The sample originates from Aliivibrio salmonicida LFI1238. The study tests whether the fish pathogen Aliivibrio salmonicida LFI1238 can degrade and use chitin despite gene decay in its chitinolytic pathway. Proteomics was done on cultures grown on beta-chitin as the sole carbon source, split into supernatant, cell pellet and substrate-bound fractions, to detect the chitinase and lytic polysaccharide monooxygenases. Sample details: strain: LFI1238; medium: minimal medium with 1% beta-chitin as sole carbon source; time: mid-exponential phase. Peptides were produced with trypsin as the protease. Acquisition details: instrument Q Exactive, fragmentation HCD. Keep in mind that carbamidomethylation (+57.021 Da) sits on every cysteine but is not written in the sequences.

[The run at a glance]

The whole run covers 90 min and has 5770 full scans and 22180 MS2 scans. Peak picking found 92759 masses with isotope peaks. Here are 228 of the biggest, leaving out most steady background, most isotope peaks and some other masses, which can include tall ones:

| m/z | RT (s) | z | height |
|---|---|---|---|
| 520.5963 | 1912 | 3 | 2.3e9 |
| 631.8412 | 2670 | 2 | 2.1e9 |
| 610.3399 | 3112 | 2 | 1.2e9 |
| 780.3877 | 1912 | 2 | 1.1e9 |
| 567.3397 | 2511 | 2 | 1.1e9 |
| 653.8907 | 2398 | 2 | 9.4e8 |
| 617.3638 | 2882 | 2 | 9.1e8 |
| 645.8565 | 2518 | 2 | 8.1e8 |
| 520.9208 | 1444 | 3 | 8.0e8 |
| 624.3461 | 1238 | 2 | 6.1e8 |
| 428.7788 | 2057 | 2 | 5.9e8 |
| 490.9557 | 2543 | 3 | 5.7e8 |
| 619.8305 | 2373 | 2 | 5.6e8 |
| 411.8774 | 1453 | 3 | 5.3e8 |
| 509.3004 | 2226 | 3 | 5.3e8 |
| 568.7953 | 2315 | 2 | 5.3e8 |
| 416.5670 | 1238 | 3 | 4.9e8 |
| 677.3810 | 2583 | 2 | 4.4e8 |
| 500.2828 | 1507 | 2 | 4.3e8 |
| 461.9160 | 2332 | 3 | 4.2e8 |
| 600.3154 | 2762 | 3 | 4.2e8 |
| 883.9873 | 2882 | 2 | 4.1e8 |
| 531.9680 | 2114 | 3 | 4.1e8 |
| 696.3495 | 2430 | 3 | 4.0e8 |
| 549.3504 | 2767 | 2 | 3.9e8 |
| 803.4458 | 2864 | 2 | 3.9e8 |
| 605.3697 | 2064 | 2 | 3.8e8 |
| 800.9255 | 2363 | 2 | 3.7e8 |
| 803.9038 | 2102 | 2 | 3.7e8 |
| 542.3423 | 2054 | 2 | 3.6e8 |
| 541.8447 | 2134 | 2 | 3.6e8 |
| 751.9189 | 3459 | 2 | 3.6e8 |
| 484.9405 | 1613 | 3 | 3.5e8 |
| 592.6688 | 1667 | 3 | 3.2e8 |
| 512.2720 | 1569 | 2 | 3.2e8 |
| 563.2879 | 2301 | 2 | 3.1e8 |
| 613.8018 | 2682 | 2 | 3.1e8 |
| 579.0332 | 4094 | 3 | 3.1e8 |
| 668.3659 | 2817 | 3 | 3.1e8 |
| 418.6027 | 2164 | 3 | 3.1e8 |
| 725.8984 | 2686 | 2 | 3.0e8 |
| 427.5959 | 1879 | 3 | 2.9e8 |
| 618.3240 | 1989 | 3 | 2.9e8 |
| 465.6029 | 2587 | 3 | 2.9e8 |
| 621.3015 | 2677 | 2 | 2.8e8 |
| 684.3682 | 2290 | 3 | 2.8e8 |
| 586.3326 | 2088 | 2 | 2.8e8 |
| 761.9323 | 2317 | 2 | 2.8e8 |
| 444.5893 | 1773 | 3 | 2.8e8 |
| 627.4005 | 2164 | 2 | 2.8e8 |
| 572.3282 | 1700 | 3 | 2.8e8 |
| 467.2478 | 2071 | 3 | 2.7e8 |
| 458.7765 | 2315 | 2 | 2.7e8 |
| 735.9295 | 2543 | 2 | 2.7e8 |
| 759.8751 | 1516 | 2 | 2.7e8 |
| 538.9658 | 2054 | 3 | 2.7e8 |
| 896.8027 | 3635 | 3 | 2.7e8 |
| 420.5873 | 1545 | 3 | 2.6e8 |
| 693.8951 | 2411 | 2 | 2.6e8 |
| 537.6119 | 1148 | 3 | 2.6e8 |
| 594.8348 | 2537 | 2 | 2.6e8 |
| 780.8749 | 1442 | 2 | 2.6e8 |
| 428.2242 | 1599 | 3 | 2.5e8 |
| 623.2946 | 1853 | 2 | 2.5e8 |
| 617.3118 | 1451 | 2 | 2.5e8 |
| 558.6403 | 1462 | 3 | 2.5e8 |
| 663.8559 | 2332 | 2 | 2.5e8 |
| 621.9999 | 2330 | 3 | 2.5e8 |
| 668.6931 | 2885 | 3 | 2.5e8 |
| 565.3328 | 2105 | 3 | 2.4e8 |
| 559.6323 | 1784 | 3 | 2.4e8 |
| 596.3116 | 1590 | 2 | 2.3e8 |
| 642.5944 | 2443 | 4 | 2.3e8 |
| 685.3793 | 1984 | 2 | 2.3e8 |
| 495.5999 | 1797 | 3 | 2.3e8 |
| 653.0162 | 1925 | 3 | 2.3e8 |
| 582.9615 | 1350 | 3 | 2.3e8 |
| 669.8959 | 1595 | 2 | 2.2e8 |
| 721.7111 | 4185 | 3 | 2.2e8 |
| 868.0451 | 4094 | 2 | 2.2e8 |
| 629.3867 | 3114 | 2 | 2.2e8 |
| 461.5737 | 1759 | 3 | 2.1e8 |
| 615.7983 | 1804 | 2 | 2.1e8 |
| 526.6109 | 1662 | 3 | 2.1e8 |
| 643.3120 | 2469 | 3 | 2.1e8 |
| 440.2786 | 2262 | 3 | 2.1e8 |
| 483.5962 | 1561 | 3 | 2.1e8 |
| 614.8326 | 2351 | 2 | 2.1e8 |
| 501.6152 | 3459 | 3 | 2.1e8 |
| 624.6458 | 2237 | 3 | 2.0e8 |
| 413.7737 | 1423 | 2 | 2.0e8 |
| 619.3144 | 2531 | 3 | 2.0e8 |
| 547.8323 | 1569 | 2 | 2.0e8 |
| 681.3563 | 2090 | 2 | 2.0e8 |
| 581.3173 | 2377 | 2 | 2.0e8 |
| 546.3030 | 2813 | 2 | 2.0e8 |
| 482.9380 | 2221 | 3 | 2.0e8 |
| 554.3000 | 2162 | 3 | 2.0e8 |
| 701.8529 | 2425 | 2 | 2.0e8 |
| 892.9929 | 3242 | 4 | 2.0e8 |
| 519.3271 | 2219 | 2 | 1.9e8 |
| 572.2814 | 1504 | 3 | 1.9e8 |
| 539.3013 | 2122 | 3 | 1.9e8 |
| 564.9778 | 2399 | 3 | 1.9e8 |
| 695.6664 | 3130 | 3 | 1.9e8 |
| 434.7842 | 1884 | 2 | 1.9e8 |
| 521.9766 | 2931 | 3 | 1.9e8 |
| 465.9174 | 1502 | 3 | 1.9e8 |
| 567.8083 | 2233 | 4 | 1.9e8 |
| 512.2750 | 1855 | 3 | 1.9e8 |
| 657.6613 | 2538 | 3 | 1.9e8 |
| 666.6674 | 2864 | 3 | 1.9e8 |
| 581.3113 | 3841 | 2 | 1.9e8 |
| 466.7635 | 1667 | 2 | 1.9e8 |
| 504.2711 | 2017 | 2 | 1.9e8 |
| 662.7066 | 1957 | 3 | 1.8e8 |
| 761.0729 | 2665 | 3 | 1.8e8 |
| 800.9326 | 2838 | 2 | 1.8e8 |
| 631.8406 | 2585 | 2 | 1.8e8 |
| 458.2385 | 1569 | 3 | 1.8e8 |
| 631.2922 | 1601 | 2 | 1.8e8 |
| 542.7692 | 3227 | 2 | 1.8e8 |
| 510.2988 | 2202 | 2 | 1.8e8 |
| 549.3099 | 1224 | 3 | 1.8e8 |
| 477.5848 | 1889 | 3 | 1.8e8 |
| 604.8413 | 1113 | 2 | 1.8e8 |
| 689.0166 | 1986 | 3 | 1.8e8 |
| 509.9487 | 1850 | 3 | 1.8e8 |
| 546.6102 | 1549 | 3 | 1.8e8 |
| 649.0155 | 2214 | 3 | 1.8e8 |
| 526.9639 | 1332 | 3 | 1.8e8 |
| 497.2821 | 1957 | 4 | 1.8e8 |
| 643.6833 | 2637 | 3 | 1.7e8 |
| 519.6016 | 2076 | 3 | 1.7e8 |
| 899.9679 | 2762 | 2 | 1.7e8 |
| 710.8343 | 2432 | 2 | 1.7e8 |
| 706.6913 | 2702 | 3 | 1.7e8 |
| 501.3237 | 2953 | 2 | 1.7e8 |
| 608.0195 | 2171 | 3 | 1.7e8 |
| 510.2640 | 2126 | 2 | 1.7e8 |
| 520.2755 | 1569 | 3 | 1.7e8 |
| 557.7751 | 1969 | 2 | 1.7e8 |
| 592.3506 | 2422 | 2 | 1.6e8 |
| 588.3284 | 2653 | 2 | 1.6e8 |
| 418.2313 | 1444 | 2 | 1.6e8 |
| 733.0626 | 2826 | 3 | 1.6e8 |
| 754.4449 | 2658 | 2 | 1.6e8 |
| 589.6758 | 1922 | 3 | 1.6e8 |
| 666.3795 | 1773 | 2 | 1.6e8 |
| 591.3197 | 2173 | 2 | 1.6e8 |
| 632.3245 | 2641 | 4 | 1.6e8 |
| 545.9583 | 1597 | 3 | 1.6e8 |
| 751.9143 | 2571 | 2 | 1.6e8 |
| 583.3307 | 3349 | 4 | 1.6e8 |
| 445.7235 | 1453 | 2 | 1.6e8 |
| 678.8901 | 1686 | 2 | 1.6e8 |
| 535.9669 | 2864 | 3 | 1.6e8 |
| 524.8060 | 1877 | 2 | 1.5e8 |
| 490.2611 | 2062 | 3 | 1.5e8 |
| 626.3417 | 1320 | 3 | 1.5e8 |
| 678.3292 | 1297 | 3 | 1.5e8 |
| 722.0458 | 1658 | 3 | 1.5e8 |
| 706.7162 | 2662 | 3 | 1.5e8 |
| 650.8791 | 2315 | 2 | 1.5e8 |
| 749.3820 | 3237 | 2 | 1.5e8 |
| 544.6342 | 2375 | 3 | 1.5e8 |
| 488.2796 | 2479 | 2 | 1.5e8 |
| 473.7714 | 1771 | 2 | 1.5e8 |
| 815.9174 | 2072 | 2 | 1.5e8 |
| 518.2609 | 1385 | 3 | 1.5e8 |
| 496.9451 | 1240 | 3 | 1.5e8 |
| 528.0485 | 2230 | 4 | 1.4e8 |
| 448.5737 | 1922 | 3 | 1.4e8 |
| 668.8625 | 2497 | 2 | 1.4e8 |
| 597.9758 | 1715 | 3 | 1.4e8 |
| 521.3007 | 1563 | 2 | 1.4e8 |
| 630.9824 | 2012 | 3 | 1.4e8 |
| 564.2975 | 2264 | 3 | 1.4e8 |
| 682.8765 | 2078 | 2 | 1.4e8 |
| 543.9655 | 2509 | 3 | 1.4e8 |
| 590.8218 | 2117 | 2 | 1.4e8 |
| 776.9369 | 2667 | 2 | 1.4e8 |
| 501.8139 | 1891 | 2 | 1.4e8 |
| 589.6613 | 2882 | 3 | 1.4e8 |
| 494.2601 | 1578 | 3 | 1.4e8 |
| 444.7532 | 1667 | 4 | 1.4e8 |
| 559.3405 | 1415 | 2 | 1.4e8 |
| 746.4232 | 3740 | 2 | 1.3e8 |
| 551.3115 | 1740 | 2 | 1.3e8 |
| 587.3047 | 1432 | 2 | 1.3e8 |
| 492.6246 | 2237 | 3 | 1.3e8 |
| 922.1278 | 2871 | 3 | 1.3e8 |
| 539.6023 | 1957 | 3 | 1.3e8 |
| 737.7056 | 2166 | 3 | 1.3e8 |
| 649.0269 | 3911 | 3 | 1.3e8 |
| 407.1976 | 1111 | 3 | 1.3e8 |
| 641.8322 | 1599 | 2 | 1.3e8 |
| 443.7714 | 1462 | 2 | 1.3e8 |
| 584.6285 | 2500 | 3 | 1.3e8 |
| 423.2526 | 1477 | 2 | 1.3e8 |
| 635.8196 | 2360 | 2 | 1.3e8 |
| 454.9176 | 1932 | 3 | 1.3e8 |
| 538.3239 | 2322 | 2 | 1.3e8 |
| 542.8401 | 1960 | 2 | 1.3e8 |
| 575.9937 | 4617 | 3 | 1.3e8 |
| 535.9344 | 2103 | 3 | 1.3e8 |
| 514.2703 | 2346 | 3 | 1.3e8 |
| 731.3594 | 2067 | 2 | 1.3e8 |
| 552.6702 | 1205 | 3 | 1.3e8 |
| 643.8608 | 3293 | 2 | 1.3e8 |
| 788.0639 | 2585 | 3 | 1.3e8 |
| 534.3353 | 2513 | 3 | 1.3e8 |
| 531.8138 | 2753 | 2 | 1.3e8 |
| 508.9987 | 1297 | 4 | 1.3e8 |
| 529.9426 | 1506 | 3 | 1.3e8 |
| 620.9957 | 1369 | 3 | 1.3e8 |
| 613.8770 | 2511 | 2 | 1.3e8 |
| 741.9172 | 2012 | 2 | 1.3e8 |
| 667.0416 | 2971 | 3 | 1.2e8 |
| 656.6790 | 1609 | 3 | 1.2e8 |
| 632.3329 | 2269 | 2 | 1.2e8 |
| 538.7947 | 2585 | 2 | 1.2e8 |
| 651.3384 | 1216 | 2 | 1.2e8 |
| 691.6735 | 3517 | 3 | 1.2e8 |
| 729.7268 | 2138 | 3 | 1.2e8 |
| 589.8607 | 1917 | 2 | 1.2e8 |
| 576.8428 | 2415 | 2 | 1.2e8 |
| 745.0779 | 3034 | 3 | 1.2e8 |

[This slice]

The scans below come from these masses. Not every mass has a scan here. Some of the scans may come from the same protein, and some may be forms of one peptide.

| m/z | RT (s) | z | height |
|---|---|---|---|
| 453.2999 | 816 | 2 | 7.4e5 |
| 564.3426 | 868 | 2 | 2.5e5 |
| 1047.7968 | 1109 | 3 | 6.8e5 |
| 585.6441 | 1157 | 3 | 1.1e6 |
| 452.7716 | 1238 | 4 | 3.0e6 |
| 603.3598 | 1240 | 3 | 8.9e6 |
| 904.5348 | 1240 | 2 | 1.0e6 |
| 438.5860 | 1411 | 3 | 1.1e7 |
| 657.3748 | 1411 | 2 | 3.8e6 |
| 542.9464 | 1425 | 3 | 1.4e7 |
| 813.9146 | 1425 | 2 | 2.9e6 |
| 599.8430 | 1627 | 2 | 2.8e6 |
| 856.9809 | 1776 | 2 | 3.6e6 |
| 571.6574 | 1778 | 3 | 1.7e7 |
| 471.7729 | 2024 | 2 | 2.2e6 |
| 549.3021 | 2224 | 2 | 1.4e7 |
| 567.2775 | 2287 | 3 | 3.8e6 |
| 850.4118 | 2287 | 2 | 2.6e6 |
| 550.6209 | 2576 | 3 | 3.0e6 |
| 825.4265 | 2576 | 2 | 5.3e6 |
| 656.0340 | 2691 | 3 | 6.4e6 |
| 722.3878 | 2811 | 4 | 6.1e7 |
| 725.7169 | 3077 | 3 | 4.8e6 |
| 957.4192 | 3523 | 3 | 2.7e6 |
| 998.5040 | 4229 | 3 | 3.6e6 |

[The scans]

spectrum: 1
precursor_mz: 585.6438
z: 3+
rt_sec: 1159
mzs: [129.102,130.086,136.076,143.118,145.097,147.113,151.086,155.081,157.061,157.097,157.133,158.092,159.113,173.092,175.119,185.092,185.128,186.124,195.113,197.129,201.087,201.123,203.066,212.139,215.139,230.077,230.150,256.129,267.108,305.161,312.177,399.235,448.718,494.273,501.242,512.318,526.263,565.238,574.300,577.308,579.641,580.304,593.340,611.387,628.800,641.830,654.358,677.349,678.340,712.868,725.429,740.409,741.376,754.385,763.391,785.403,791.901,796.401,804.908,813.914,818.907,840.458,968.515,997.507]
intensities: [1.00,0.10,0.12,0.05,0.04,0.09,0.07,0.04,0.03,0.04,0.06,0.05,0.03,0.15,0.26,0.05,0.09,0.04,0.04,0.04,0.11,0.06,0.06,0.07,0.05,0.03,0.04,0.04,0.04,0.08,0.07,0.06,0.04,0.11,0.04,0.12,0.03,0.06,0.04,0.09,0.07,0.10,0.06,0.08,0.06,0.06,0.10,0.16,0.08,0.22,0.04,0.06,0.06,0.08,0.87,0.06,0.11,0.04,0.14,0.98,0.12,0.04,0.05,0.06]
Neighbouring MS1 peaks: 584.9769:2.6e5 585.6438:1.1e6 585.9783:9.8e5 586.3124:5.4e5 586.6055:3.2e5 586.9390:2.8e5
Fragment matches:
  175.119 y1
  494.273 y4
  593.340 y5
  740.409 y6
  997.507 y8
  577.308 y9²⁺
  641.830 y10²⁺
  677.349 y11²⁺
  712.868 y12²⁺
  763.391 y13²⁺
  813.914 y14²⁺
  230.150 b2
  158.092 y1-NH3
  305.161 y2-NH3
  754.385 y13-H2O²⁺
  804.908 y14-H2O²⁺
  212.139 b2-H2O
  157.097 b3-H2O²⁺
  579.641 precursor-H2O³⁺
  145.097 internal TA-CO
  155.081 internal TA-H2O
  173.092 internal TA
  201.087 internal AE
  201.123 internal VT
Call: KTTAAEREQFVTAFR (0.99)

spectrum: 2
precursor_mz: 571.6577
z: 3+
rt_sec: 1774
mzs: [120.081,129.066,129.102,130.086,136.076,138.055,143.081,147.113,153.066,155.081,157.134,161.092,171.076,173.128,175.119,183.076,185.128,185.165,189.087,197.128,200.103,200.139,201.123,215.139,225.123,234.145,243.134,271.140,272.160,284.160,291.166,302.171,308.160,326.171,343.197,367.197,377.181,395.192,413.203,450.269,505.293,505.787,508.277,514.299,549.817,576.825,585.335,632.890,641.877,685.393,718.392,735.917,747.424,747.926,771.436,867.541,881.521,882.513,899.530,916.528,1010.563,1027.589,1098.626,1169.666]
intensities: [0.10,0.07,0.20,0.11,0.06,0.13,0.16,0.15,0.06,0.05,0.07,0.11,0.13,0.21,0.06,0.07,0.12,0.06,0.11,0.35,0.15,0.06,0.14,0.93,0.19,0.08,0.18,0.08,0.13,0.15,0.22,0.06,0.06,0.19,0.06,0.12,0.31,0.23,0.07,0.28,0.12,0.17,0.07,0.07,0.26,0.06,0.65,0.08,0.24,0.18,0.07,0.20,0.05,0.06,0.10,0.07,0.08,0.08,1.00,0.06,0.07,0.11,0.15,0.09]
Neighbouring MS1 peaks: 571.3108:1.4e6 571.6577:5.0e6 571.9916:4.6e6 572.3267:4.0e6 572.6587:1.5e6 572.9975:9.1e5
Fragment matches:
  147.113 y1
  234.145 y2
  291.166 y3
  899.530 y8
  450.269 y8²⁺
  1027.589 y9
  514.299 y9²⁺
  1098.626 y10
  549.817 y10²⁺
  1169.666 y11
  585.335 y11²⁺
  641.877 y12²⁺
  685.393 y13²⁺
  735.917 y14²⁺
  243.134 b2
  129.102 y1-H2O
  130.086 y1-NH3
  881.521 y8-H2O
  1010.563 y9-NH3
  505.293 y9-H2O²⁺
  505.787 y9-NH3²⁺
  576.825 y11-NH3²⁺
  225.123 b2-H2O
  326.171 b3-H2O
  413.203 b4-H2O
  215.139 a2
  143.081 internal AA
  157.134 internal LA-CO
  161.092 internal TS-CO
  171.076 internal TS-H2O
  173.128 internal SL-CO
  185.128 internal LA
  189.087 internal TS
  200.103 internal AQ
  201.123 internal SL
  271.140 internal AAQ
  272.160 internal SLA
  284.160 internal LTS-H2O
  302.171 internal LTS
  343.197 internal SLAA
Call: ELTSLAAQPIRLEGSK (0.99)

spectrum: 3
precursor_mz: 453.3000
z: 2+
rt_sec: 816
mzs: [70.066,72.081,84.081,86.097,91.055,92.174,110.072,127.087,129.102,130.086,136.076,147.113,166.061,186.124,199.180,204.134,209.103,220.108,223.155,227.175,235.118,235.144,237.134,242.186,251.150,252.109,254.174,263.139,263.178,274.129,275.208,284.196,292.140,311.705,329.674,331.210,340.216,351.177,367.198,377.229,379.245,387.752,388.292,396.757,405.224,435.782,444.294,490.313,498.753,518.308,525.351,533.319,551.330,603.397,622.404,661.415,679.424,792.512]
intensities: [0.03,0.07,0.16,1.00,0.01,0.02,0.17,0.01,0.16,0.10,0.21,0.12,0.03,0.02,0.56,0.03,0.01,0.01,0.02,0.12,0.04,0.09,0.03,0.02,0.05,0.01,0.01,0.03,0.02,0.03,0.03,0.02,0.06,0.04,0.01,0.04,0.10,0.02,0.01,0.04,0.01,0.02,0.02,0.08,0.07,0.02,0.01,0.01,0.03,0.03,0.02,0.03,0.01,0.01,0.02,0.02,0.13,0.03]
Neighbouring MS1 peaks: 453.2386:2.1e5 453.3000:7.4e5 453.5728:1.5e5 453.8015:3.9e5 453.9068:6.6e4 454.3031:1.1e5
Fragment matches:
  147.113 y1
  275.208 y2
  388.292 y3
  525.351 y4
  263.178 y4²⁺
  622.404 y5
  311.705 y5²⁺
  679.424 y6
  340.216 y6²⁺
  792.512 y7
  396.757 y7²⁺
  227.175 b2
  284.196 b3
  518.308 b5
  129.102 y1-H2O
  130.086 y1-NH3
  199.180 a2
  490.313 a5
  444.294 precursor-H2O²⁺
  223.155 internal HL-CO
  235.118 internal PH
  242.186 internal LK
  251.150 internal HL
  292.140 internal GPH
  379.245 internal HLK
  405.224 internal LGPH
  70.066 Imm-P
  84.081 Imm-K-NH3
  86.097 Imm-L/I
  110.072 Imm-H
Call: LLGPHLKK (0.99)

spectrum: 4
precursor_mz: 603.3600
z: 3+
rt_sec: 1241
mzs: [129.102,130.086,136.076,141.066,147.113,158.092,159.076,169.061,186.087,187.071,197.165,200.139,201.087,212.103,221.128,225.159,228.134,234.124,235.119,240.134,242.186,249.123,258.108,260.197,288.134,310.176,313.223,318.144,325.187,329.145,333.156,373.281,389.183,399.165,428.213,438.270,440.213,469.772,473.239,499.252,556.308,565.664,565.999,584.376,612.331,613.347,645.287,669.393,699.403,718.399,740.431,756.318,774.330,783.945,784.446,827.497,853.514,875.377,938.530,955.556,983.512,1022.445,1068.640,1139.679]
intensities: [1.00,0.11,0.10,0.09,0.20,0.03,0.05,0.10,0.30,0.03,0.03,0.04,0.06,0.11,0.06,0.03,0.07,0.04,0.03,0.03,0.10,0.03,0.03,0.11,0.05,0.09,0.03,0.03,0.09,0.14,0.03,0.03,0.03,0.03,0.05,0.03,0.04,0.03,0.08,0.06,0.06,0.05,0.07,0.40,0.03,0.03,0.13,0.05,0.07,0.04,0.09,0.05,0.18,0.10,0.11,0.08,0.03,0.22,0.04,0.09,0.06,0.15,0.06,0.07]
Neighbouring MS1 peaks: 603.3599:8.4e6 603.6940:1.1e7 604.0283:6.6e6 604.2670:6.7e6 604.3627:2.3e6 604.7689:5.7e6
Fragment matches:
  147.113 y1
  260.197 y2
  373.281 y3
  584.376 y5
  699.403 y6
  827.497 y7
  955.556 y8
  1068.640 y9
  1139.679 y10
  783.945 y14²⁺
  565.664 y15³⁺
  242.186 b2
  313.223 b3
  669.393 b6
  740.431 b7
  853.514 b8
  718.399 b13²⁺
  129.102 y1-H2O
  130.086 y1-NH3
  938.530 y8-NH3
  469.772 y8-NH3²⁺
  225.159 b2-NH3
  325.187 internal PNI
  329.145 internal AEQ
  428.213 internal AEQV
  438.270 internal PNIL
  440.213 internal DPNI
  565.999 y15³⁺ iso1
  784.446 y14²⁺ iso1
Call: LKAEQVAIQKDPNILK (0.99)

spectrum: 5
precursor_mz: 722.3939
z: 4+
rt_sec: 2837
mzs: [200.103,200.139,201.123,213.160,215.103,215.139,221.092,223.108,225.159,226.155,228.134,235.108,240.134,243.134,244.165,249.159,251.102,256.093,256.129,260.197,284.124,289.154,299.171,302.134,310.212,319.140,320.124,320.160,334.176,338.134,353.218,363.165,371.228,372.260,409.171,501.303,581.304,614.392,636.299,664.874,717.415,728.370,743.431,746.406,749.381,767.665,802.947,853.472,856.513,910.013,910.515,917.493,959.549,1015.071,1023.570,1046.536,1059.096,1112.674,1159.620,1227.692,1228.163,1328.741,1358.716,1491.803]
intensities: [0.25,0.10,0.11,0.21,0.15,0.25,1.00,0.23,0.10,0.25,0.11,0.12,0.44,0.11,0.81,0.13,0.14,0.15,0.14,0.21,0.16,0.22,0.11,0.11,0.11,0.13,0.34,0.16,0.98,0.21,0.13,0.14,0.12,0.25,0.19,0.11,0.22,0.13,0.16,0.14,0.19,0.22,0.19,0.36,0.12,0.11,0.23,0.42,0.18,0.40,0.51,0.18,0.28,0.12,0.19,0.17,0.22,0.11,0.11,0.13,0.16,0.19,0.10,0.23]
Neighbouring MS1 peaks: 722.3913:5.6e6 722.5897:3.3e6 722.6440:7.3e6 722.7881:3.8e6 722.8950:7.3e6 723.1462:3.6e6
Fragment matches:
  244.165 y2
  372.260 y3
  501.303 y4
  614.392 y5
  743.431 y6
  856.513 y7
  1112.674 y9
  1227.692 y10
  1328.741 y11
  664.874 y11²⁺
  1491.803 y12
  746.406 y12²⁺
  802.947 y13²⁺
  853.472 y14²⁺
  910.013 y15²⁺
  959.549 y16²⁺
  1023.570 y17²⁺
  1059.096 y18²⁺
  221.092 b2
  334.176 b3
  226.155 y2-H2O
  1015.071 y17-NH3²⁺
  200.103 internal AQ
  200.139 internal QV-CO
  213.160 internal LV
  215.139 internal LT
  223.108 internal SY-CO
  228.134 internal QV
  235.108 internal YA
  243.134 internal IE
  251.102 internal SY
  299.171 internal AQV
  320.124 internal SSY-H2O
  338.134 internal SSY
  353.218 internal KIE-H2O
  363.165 internal YAQ
  371.228 internal KIE
  409.171 internal SSYA
  910.515 y15²⁺ iso1
Call: GYLVSSYAQVLTLYTDQKIELEKPK (0.99)

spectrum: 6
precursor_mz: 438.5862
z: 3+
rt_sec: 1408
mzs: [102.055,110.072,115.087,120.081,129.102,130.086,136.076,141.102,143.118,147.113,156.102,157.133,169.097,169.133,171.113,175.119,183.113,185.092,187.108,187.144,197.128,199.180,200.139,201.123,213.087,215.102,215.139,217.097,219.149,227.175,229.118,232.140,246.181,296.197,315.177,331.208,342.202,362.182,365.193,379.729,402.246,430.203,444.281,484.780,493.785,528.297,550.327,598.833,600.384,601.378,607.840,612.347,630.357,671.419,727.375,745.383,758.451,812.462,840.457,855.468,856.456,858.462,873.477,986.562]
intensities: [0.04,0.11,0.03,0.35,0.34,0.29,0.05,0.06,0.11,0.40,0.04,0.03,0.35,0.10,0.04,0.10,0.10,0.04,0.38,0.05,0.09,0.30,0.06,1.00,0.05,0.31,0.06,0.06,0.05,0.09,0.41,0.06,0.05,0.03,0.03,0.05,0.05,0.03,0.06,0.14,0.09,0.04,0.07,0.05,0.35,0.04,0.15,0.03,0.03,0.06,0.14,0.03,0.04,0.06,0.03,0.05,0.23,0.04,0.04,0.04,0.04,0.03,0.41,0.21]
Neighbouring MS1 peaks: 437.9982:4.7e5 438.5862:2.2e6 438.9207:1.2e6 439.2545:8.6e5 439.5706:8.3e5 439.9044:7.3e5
Fragment matches:
  147.113 y1
  246.181 y2
  444.281 y4
  600.384 y5
  671.419 y6
  758.451 y7
  379.729 y7²⁺
  873.477 y8
  986.562 y9
  493.785 y9²⁺
  550.327 y10²⁺
  607.840 y11²⁺
  215.102 b2
  129.102 y1-H2O
  130.086 y1-NH3
  855.468 y8-H2O
  856.456 y8-NH3
  484.780 y9-H2O²⁺
  598.833 y11-H2O²⁺
  187.108 a2
  183.113 internal TV-H2O
  199.180 internal IL-CO
  201.123 internal TV
  227.175 internal IL
  229.118 internal DI
  315.177 internal SAR
  342.202 internal DIL
  430.203 internal DSAR
Call: VDILDSARPTVK (0.99)

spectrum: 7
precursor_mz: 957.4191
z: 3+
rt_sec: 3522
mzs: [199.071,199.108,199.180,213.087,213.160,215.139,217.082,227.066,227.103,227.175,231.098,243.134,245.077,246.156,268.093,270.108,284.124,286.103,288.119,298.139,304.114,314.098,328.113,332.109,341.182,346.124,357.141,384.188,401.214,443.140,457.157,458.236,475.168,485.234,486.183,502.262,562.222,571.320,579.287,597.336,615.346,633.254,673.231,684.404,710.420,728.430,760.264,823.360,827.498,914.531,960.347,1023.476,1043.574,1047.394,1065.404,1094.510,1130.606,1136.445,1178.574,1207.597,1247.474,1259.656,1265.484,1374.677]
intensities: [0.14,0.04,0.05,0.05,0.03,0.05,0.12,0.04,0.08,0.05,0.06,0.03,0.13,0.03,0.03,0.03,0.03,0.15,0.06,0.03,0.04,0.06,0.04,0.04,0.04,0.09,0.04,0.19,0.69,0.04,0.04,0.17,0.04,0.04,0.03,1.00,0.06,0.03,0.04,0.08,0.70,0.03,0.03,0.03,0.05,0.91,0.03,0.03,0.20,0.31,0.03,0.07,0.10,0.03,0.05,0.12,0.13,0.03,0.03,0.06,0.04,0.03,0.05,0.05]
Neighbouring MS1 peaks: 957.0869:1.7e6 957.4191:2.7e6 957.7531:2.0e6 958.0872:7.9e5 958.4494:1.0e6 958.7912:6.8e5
Fragment matches: no assignments
Call: unidentified

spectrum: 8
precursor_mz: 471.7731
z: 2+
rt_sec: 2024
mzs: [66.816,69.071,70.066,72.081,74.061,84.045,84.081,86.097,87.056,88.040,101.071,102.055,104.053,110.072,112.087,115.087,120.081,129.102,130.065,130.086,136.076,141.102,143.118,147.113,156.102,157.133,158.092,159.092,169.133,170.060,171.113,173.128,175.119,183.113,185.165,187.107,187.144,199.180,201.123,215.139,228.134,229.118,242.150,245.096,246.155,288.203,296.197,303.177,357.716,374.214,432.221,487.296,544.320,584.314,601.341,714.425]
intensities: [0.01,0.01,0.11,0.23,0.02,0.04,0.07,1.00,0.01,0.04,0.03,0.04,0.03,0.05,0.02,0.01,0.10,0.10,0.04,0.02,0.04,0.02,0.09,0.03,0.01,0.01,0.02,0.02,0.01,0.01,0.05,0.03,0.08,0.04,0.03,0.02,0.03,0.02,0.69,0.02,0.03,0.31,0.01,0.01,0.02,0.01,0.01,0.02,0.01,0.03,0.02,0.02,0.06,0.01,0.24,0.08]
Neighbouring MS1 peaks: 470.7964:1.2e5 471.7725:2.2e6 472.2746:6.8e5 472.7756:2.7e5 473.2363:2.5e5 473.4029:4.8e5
Fragment matches:
  175.119 y1
  246.155 y2
  374.214 y3
  487.296 y4
  544.320 y5
  601.341 y6
  714.425 y7
  357.716 y7²⁺
  229.118 b2
  158.092 y1-NH3
  584.314 y6-NH3
  88.040 a1
  201.123 a2
  143.118 internal LG-CO
  171.113 internal LG
  228.134 internal LGG
  242.150 internal LQ
  84.045 Imm-Q-NH3
  86.097 Imm-L/I
  101.071 Imm-Q
  112.087 Imm-R-NH3
Call: DLLGGLQAR (0.99)

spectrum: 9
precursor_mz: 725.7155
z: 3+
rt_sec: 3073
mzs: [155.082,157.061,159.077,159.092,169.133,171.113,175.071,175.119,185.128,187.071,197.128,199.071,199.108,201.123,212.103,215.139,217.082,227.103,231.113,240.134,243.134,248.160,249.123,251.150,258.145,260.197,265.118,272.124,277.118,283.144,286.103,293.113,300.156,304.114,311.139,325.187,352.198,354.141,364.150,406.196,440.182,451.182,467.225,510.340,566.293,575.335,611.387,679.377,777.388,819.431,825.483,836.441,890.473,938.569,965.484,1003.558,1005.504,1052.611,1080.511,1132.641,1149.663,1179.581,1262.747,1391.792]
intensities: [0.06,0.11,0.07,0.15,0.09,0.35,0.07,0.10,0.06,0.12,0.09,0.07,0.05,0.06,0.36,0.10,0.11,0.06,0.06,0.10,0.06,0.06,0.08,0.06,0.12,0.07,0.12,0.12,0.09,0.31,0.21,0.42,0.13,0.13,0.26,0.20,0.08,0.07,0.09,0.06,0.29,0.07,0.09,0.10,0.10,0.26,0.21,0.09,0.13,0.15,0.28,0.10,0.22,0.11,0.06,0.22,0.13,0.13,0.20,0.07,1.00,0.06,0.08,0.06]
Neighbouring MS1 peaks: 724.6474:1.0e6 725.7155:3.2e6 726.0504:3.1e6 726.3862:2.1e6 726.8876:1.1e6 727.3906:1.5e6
Fragment matches:
  260.197 y2
  510.340 y4
  611.387 y5
  825.483 y7
  938.569 y8
  1052.611 y9
  1149.663 y10
  575.335 y10²⁺
  1262.747 y11
  1391.792 y12
  171.113 b2
  258.145 b3
  1132.641 y10-NH3
  240.134 b3-H2O
  286.103 internal SSE-H2O
  304.114 internal SSE
  325.187 internal IPN
  352.198 internal THL
  354.141 internal DTH
  364.150 internal SEF
  406.196 internal YEI
  440.182 internal EFY
  451.182 internal SSEF
  467.225 internal DTHL
Call: GISSEFYEIPNIVDTHLIK (0.99)

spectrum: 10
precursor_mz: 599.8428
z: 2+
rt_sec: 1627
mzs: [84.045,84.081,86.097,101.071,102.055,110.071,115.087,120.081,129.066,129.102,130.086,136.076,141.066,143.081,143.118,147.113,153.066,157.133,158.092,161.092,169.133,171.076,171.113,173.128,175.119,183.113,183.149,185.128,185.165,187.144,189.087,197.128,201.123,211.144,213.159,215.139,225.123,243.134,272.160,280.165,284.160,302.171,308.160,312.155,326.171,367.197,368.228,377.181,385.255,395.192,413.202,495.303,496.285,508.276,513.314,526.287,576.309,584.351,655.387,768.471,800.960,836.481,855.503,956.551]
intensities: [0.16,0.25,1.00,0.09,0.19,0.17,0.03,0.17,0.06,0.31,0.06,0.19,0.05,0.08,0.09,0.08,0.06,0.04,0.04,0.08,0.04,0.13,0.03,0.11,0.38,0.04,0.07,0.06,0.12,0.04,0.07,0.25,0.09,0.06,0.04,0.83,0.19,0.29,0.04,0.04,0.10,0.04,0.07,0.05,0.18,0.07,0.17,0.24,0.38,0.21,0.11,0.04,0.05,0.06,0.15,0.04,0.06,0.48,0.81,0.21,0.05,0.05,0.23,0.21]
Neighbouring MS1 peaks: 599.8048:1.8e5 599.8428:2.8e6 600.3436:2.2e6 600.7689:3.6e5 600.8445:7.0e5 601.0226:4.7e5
Compared with scan 2, this peptide measures about 514.28 Da lighter. Shared peaks include that scan's b2. Moved by the same mass: that scan's y8 to 385.255 (y3 here), y9 to 513.314 (y4 here), y10 to 584.351 (y5 here), y11 to 655.387 (y6 here).
Fragment matches:
  175.119 y1
  385.255 y3
  513.314 y4
  584.351 y5
  655.387 y6
  768.471 y7
  855.503 y8
  956.551 y9
  243.134 b2
  158.092 y1-NH3
  368.228 y3-NH3
  495.303 y4-H2O
  496.285 y4-NH3
  225.123 b2-H2O
  326.171 b3-H2O
  413.202 b4-H2O
  526.287 b5-H2O
  102.055 a1
  215.139 a2
  115.087 internal AA-CO
  143.081 internal AA
  157.133 internal LA-CO
  161.092 internal TS-CO
  171.076 internal TS-H2O
  173.128 internal SL-CO
  183.113 internal SL-H2O
  183.149 internal PI-CO
  185.128 internal LA
  189.087 internal TS
  201.123 internal SL
  211.144 internal PI
  272.160 internal SLA
  284.160 internal LTS-H2O
  302.171 internal LTS
  84.045 Imm-E-H2O
  86.097 Imm-L/I
  101.071 Imm-Q
Call: ELTSLAAQPIR (0.99)

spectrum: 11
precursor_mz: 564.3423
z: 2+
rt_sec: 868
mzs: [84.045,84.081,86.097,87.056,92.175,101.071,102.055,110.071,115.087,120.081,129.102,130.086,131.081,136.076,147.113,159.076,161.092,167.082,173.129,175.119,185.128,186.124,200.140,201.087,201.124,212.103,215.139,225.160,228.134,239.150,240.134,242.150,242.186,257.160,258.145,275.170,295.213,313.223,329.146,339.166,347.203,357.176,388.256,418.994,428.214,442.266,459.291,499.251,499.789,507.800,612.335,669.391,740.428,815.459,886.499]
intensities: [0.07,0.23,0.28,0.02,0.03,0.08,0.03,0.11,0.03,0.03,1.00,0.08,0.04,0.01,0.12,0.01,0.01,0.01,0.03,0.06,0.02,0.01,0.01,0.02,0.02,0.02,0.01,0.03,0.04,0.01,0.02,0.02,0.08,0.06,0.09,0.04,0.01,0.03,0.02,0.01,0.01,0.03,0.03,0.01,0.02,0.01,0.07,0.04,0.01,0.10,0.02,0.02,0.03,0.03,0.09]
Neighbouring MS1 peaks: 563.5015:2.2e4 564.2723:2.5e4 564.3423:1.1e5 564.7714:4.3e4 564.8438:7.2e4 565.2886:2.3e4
Compared with scan 4, the neutral mass is about 680.39 Da lighter. The peaks in common include scan 4's b2, b3, b6, b7 and y1. Moved by the same mass: that scan's y8 to 275.170 (y2 here), y9 to 388.256 (y3 here), y10 to 459.291 (y4 here).
Fragment matches:
  147.113 y1
  275.170 y2
  388.256 y3
  459.291 y4
  815.459 y7
  886.499 y8
  507.800 y9²⁺
  242.186 b2
  313.223 b3
  442.266 b4
  669.391 b6
  740.428 b7
  129.102 y1-H2O
  130.086 y1-NH3
  257.160 y2-H2O
  258.145 y2-NH3
  225.160 b2-NH3
  295.213 b3-H2O
  329.146 internal AEQ
  339.166 internal EQV-H2O
  357.176 internal EQV
  428.214 internal AEQV
  84.045 Imm-E-H2O
  84.081 Imm-K-NH3
  86.097 Imm-L/I
  101.071 Imm-Q
  102.055 Imm-E
Call: LKAEQVAIQK (0.99)

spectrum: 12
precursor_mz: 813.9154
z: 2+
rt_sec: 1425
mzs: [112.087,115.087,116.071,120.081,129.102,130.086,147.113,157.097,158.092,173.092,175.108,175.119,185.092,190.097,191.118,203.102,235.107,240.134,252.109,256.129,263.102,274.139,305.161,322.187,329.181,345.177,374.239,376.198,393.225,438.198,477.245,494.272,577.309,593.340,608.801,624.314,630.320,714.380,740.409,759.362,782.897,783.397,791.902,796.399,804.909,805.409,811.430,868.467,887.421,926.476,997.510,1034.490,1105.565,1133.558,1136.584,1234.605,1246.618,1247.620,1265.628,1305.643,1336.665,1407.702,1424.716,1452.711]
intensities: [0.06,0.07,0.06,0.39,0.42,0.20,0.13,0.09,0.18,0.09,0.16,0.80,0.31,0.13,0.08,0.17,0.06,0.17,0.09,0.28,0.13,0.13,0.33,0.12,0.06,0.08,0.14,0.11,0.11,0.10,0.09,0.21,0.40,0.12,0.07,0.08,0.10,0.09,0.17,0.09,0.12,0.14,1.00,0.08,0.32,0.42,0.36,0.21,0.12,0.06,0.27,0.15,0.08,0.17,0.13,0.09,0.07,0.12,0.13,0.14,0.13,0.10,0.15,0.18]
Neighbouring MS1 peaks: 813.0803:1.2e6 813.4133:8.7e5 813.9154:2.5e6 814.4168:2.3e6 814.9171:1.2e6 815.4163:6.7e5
Against scan 1, the neutral mass is about 128.09 Da lighter. Recurring here: scan 1's y1, y4, y5, y6, y8 and y9²⁺.
Fragment matches:
  175.119 y1
  322.187 y2
  393.225 y3
  494.272 y4
  593.340 y5
  740.409 y6
  868.467 y7
  997.510 y8
  577.309 y9²⁺
  1424.716 y12
  203.102 b2
  274.139 b3
  345.177 b4
  630.320 b6
  759.362 b7
  887.421 b8
  1034.490 b9
  1133.558 b10
  1234.605 b11
  1305.643 b12
  1452.711 b13
  158.092 y1-NH3
  305.161 y2-NH3
  376.198 y3-NH3
  477.245 y4-NH3
  1136.584 y9-NH3
  1265.628 y10-NH3
  1336.665 y11-NH3
  1407.702 y12-NH3
  185.092 b2-H2O
  256.129 b3-H2O
  608.801 b11-H2O²⁺
  175.108 a2
  1105.565 a10
  804.909 precursor-H2O²⁺
  805.409 precursor-NH3²⁺
  173.092 internal TA
  112.087 Imm-R-NH3
  120.081 Imm-F
Call: TTAAEREQFVTAFR (0.99)

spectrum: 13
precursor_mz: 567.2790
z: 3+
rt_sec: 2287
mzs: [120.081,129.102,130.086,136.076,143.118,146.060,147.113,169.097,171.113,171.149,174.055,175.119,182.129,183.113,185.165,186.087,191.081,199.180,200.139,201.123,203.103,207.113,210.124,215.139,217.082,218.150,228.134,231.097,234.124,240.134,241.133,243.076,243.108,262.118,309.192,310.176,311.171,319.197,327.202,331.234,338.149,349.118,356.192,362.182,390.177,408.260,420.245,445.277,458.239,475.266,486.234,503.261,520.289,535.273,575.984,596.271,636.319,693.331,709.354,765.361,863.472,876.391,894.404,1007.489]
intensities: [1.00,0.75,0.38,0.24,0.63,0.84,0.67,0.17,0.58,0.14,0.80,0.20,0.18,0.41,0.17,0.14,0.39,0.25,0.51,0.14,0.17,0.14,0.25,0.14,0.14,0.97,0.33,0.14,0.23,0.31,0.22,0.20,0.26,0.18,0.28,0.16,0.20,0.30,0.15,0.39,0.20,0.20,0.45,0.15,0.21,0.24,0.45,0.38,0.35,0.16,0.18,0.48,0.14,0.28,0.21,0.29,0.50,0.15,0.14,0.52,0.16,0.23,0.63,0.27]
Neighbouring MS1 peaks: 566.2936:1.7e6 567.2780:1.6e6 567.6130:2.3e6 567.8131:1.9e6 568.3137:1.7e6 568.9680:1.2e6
Fragment matches:
  147.113 y1
  218.150 y2
  765.361 y12²⁺
  171.113 b2
  596.271 b5
  709.354 b6
  129.102 y1-H2O
  130.086 y1-NH3
  200.139 y2-H2O
  201.123 y2-NH3
  143.118 a2
  120.081 Imm-F
  136.076 Imm-Y
Call: GIFDYLIDEETWAK (0.85)

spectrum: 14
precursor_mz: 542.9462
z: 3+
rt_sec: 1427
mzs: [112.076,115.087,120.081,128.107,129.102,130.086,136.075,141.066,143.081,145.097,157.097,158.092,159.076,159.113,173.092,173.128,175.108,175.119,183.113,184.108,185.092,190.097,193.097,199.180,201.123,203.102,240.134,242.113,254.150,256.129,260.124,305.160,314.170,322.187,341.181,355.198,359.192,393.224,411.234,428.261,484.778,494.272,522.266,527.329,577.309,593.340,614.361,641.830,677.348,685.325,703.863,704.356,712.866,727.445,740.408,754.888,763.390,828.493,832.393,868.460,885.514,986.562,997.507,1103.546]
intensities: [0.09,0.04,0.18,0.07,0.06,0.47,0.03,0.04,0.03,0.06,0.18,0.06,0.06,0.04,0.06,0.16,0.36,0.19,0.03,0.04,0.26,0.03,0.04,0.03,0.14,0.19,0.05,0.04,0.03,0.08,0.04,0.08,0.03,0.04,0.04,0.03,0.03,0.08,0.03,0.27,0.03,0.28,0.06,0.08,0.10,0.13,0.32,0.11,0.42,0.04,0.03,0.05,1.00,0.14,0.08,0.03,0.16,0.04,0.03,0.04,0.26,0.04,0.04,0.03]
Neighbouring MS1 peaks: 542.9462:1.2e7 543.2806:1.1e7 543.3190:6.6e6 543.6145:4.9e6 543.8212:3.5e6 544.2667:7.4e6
The same neutral mass as scan 12, at another charge and at about the same time. The peaks in common include scan 12's y2, y3, y4, y5, y6, y7, y8 and y9²⁺.
Fragment matches:
  175.119 y1
  322.187 y2
  393.224 y3
  494.272 y4
  593.340 y5
  740.408 y6
  868.460 y7
  997.507 y8
  577.309 y9²⁺
  641.830 y10²⁺
  677.348 y11²⁺
  712.866 y12²⁺
  763.390 y13²⁺
  203.102 b2
  158.092 y1-NH3
  305.160 y2-NH3
  703.863 y12-H2O²⁺
  704.356 y12-NH3²⁺
  185.092 b2-H2O
  256.129 b3-H2O
  175.108 a2
  115.087 internal AA-CO
  143.081 internal AA
  145.097 internal TA-CO
  173.092 internal TA
  173.128 internal VT-CO
  183.113 internal VT-H2O
  201.123 internal VT
  120.081 Imm-F
Call: TTAAEREQFVTAFR (0.99)

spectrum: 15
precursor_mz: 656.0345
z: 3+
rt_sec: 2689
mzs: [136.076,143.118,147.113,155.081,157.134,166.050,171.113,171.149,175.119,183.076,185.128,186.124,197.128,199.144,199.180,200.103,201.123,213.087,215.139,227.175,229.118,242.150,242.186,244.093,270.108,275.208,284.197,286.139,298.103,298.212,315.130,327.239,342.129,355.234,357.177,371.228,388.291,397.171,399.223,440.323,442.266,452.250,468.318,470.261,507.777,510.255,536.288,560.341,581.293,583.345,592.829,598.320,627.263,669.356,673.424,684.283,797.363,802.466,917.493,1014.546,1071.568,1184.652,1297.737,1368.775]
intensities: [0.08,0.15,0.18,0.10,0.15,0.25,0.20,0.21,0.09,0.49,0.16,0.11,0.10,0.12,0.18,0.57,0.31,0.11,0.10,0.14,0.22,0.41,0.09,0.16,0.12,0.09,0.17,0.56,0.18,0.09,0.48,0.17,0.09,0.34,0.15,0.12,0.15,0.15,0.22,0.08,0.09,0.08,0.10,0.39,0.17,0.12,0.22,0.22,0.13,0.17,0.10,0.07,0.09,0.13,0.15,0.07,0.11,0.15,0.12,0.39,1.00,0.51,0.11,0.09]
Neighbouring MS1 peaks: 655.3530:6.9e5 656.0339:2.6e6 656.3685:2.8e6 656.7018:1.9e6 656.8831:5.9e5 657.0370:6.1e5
Fragment matches:
  147.113 y1
  275.208 y2
  388.291 y3
  560.341 y5
  673.424 y6
  802.466 y7
  917.493 y8
  1014.546 y9
  507.777 y9²⁺
  1071.568 y10
  536.288 y10²⁺
  1184.652 y11
  592.829 y11²⁺
  1297.737 y12
  1368.775 y13
  200.103 b2
  315.130 b3
  598.320 b6
  669.356 b7
  183.076 b2-NH3
  298.103 b3-NH3
  581.293 b6-NH3
  143.118 internal LG-CO
  155.081 internal GP
  157.134 internal LA-CO
  171.113 internal LG
  185.128 internal LA
  199.180 internal II-CO
  201.123 internal DL-CO
  213.087 internal PD
  227.175 internal II
  229.118 internal DL
  242.150 internal GLA
  242.186 internal LK
  244.093 internal QD
  270.108 internal GPD
  284.197 internal LGL
  286.139 internal DLG
  298.212 internal LAI
  342.129 internal PDE
  355.234 internal LGLA
  357.177 internal QDL
  399.223 internal DLGL
  627.263 internal PDELGD
Call: AQDLGLAIIGPDELGDLKK (0.99)

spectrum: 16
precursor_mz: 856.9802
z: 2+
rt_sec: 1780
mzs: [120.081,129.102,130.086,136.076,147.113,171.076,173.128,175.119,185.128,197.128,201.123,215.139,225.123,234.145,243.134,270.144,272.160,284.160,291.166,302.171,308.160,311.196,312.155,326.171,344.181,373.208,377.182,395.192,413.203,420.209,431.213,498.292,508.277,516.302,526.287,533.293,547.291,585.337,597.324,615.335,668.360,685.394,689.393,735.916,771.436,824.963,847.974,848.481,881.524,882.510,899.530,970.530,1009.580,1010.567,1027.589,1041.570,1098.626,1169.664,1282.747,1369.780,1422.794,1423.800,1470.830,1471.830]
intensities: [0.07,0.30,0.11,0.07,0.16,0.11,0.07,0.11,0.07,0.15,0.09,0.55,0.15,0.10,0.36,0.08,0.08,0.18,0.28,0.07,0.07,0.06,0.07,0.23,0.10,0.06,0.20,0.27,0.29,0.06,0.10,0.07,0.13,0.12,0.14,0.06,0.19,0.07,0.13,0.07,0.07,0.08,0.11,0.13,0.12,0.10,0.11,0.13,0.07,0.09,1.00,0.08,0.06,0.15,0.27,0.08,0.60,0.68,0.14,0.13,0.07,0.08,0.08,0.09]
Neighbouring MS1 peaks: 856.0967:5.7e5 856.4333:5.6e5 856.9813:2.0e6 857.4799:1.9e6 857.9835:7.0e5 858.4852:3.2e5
The same neutral mass as scan 2, at another charge and at about the same time. The peaks in common include that scan's y3, y8, y9, y10, y11, y11²⁺, y13²⁺ and y14²⁺.
Fragment matches:
  147.113 y1
  234.145 y2
  291.166 y3
  420.209 y4
  533.293 y5
  689.393 y6
  899.530 y8
  1027.589 y9
  1098.626 y10
  1169.664 y11
  585.337 y11²⁺
  1282.747 y12
  1369.780 y13
  685.394 y13²⁺
  1470.830 y14
  735.916 y14²⁺
  243.134 b2
  344.181 b3
  431.213 b4
  615.335 b6
  1422.794 b13
  129.102 y1-H2O
  130.086 y1-NH3
  881.524 y8-H2O
  882.510 y8-NH3
  1009.580 y9-H2O
  1010.567 y9-NH3
  225.123 b2-H2O
  326.171 b3-H2O
  413.203 b4-H2O
  526.287 b5-H2O
  597.324 b6-H2O
  668.360 b7-H2O
  215.139 a2
  847.974 precursor-H2O²⁺
  173.128 internal SL-CO
  185.128 internal LA
  201.123 internal SL
  272.160 internal SLA
  284.160 internal LTS-H2O
  302.171 internal LTS
  373.208 internal TSLA
  848.481 precursor-H2O²⁺ iso1
  1423.800 b13 iso1
  1471.830 y14 iso1
Call: ELTSLAAQPIRLEGSK (0.99)

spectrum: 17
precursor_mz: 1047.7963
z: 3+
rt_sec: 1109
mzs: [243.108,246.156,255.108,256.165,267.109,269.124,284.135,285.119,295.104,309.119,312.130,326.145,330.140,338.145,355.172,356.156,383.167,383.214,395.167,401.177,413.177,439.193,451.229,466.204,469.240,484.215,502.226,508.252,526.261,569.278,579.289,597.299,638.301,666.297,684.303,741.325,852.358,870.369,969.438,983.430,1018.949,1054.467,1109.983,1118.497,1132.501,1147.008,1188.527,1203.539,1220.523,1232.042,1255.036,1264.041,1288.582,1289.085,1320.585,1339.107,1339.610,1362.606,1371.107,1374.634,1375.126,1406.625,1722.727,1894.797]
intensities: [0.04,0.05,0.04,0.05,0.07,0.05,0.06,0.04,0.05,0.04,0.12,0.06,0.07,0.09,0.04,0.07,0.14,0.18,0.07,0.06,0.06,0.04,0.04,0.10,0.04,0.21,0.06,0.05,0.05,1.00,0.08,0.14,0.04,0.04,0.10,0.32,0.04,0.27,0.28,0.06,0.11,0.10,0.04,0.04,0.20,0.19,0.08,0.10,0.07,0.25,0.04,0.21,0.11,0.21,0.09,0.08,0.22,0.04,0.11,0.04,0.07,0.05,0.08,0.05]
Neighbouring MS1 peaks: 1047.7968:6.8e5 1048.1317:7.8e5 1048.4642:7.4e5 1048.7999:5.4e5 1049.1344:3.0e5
Fragment matches: no assignments
Call: no reliable match

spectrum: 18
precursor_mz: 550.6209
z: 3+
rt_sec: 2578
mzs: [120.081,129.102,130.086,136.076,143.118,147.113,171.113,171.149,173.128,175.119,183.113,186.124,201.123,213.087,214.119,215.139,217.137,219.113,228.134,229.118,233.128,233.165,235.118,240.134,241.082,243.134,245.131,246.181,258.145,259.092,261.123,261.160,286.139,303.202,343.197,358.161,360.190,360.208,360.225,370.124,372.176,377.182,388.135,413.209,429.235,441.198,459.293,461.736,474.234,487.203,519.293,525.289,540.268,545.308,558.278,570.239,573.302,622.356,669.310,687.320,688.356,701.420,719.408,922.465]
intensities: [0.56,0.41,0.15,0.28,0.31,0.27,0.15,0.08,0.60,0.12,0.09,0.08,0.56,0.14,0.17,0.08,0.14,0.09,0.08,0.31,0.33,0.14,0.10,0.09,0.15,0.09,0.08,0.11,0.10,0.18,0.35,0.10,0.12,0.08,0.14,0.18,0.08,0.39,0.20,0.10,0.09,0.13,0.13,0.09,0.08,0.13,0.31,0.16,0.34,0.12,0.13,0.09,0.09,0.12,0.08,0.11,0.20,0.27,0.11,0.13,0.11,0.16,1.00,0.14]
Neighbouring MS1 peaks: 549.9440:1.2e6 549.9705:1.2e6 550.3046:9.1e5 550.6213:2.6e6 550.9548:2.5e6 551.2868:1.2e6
Fragment matches:
  147.113 y1
  246.181 y2
  360.225 y3
  459.293 y4
  622.356 y5
  719.408 y6
  360.208 y6²⁺
  201.123 b2
  429.235 b4
  558.278 b5
  687.320 b6
  129.102 y1-H2O
  130.086 y1-NH3
  343.197 y3-NH3
  183.113 b2-H2O
  540.268 b5-H2O
  669.310 b6-H2O
  173.128 a2
  186.124 internal VN-CO
  214.119 internal VN
  215.139 internal EL-CO
  217.137 internal LM-CO
  229.118 internal VE
  233.128 internal PY-CO
  241.082 internal EE-H2O
  243.134 internal EL
  245.131 internal LM
  259.092 internal EE
  261.123 internal PY
  358.161 internal VEE
  360.190 internal PYV
  370.124 internal EEE-H2O
  372.176 internal EEL
  377.182 internal YVN
  388.135 internal EEE
  474.234 internal PYVN
  487.203 internal VEEE
  573.302 internal PYVNV
  136.076 Imm-Y
Call: TVVEEELMPYVNVK (0.99)

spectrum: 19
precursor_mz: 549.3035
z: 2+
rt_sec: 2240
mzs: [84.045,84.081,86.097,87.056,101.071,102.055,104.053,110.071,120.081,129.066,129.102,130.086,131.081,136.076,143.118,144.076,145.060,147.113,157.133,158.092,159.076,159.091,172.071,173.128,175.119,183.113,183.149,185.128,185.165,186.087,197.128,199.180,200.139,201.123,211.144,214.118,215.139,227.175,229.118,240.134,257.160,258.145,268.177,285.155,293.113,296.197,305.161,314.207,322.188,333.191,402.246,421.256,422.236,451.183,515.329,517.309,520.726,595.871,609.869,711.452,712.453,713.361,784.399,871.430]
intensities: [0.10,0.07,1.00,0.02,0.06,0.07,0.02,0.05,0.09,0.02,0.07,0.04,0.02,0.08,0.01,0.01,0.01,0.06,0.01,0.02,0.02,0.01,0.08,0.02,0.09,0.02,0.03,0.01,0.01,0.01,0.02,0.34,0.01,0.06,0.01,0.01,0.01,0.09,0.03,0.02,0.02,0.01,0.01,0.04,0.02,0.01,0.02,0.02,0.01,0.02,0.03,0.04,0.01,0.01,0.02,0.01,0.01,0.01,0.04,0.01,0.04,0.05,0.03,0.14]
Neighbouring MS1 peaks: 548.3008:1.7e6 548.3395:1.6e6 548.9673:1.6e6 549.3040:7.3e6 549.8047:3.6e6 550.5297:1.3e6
Fragment matches:
  175.119 y1
  322.188 y2
  421.256 y3
  713.361 y5
  784.399 y6
  871.430 y7
  227.175 b2
  314.207 b3
  158.092 y1-NH3
  305.161 y2-NH3
  296.197 b3-H2O
  199.180 a2
  131.081 internal SA-CO
  159.076 internal SA
  173.128 internal LS-CO
  183.113 internal LS-H2O
  201.123 internal LS
  229.118 internal EV
  293.113 internal YE
  451.183 internal SAYE
  84.045 Imm-E-H2O
  86.097 Imm-L/I
  102.055 Imm-E
  120.081 Imm-F
  136.076 Imm-Y
Call: LLSAYEVFR (0.99)

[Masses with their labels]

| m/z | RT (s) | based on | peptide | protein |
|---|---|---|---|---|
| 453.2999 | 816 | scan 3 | LLGPHLKK | Toluene tolerance protein Ttg2 (B6EMB2) |
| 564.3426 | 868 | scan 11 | LKAEQVAIQK | Toluene tolerance protein Ttg2 (B6EMB2) |
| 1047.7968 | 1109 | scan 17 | unlabelled | - |
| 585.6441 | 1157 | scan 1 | KTTAAEREQFVTAFR | Toluene tolerance protein Ttg2 (B6EMB2) |
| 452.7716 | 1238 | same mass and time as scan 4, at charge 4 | LKAEQVAIQKDPNILK | Toluene tolerance protein Ttg2 (B6EMB2) |
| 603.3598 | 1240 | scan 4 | LKAEQVAIQKDPNILK | Toluene tolerance protein Ttg2 (B6EMB2) |
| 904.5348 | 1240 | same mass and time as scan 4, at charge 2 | LKAEQVAIQKDPNILK | Toluene tolerance protein Ttg2 (B6EMB2) |
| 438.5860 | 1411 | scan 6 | VDILDSARPTVK | Toluene tolerance protein Ttg2 (B6EMB2) |
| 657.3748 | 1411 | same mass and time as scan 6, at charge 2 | VDILDSARPTVK | Toluene tolerance protein Ttg2 (B6EMB2) |
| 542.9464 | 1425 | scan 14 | TTAAEREQFVTAFR | Toluene tolerance protein Ttg2 (B6EMB2) |
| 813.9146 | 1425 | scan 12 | TTAAEREQFVTAFR | Toluene tolerance protein Ttg2 (B6EMB2) |
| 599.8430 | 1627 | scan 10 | ELTSLAAQPIR | Toluene tolerance protein Ttg2 (B6EMB2) |
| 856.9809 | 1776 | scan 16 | ELTSLAAQPIRLEGSK | Toluene tolerance protein Ttg2 (B6EMB2) |
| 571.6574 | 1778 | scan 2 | ELTSLAAQPIRLEGSK | Toluene tolerance protein Ttg2 (B6EMB2) |
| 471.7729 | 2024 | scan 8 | DLLGGLQAR | Exported protein (B6ENM2) |
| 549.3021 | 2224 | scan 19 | LLSAYEVFR | Exported protein (B6ENM2) |
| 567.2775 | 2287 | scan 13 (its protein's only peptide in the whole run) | GIFDYLIDEETWAK | Transposase (B6ET66) (rests on one peptide) |
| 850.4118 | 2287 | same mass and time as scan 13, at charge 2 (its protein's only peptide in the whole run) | GIFDYLIDEETWAK | Transposase (B6ET66) (rests on one peptide) |
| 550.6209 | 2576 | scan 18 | TVVEEELMPYVNVK | Toluene tolerance protein Ttg2 (B6EMB2) |
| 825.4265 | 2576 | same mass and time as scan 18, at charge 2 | TVVEEELMPYVNVK | Toluene tolerance protein Ttg2 (B6EMB2) |
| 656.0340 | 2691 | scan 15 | AQDLGLAIIGPDELGDLKK | Exported protein (B6ENM2) |
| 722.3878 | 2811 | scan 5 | GYLVSSYAQVLTLYTDQKIELEKPK | Toluene tolerance protein Ttg2 (B6EMB2) |
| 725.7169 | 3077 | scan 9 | GISSEFYEIPNIVDTHLIK | Exported protein (B6ENM2) |
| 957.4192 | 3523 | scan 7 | unlabelled | - |
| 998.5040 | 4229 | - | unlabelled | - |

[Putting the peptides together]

- Scans 1, 2, 3, 4, 5, 6, 10, 11, 12, 14, 16 and 18: 10 peptides of Toluene tolerance protein Ttg2 (VSAL_I0508, B6EMB2). These scans cover residues 44-73, 79-125, 138-149 and 198-213 of its 213 residues.
- Scans 8, 9, 15 and 19: 4 peptides of Exported protein (VSAL_I1830, B6ENM2). These scans cover residues 52-70, 99-107, 328-336 and 353-371 of its 383 residues.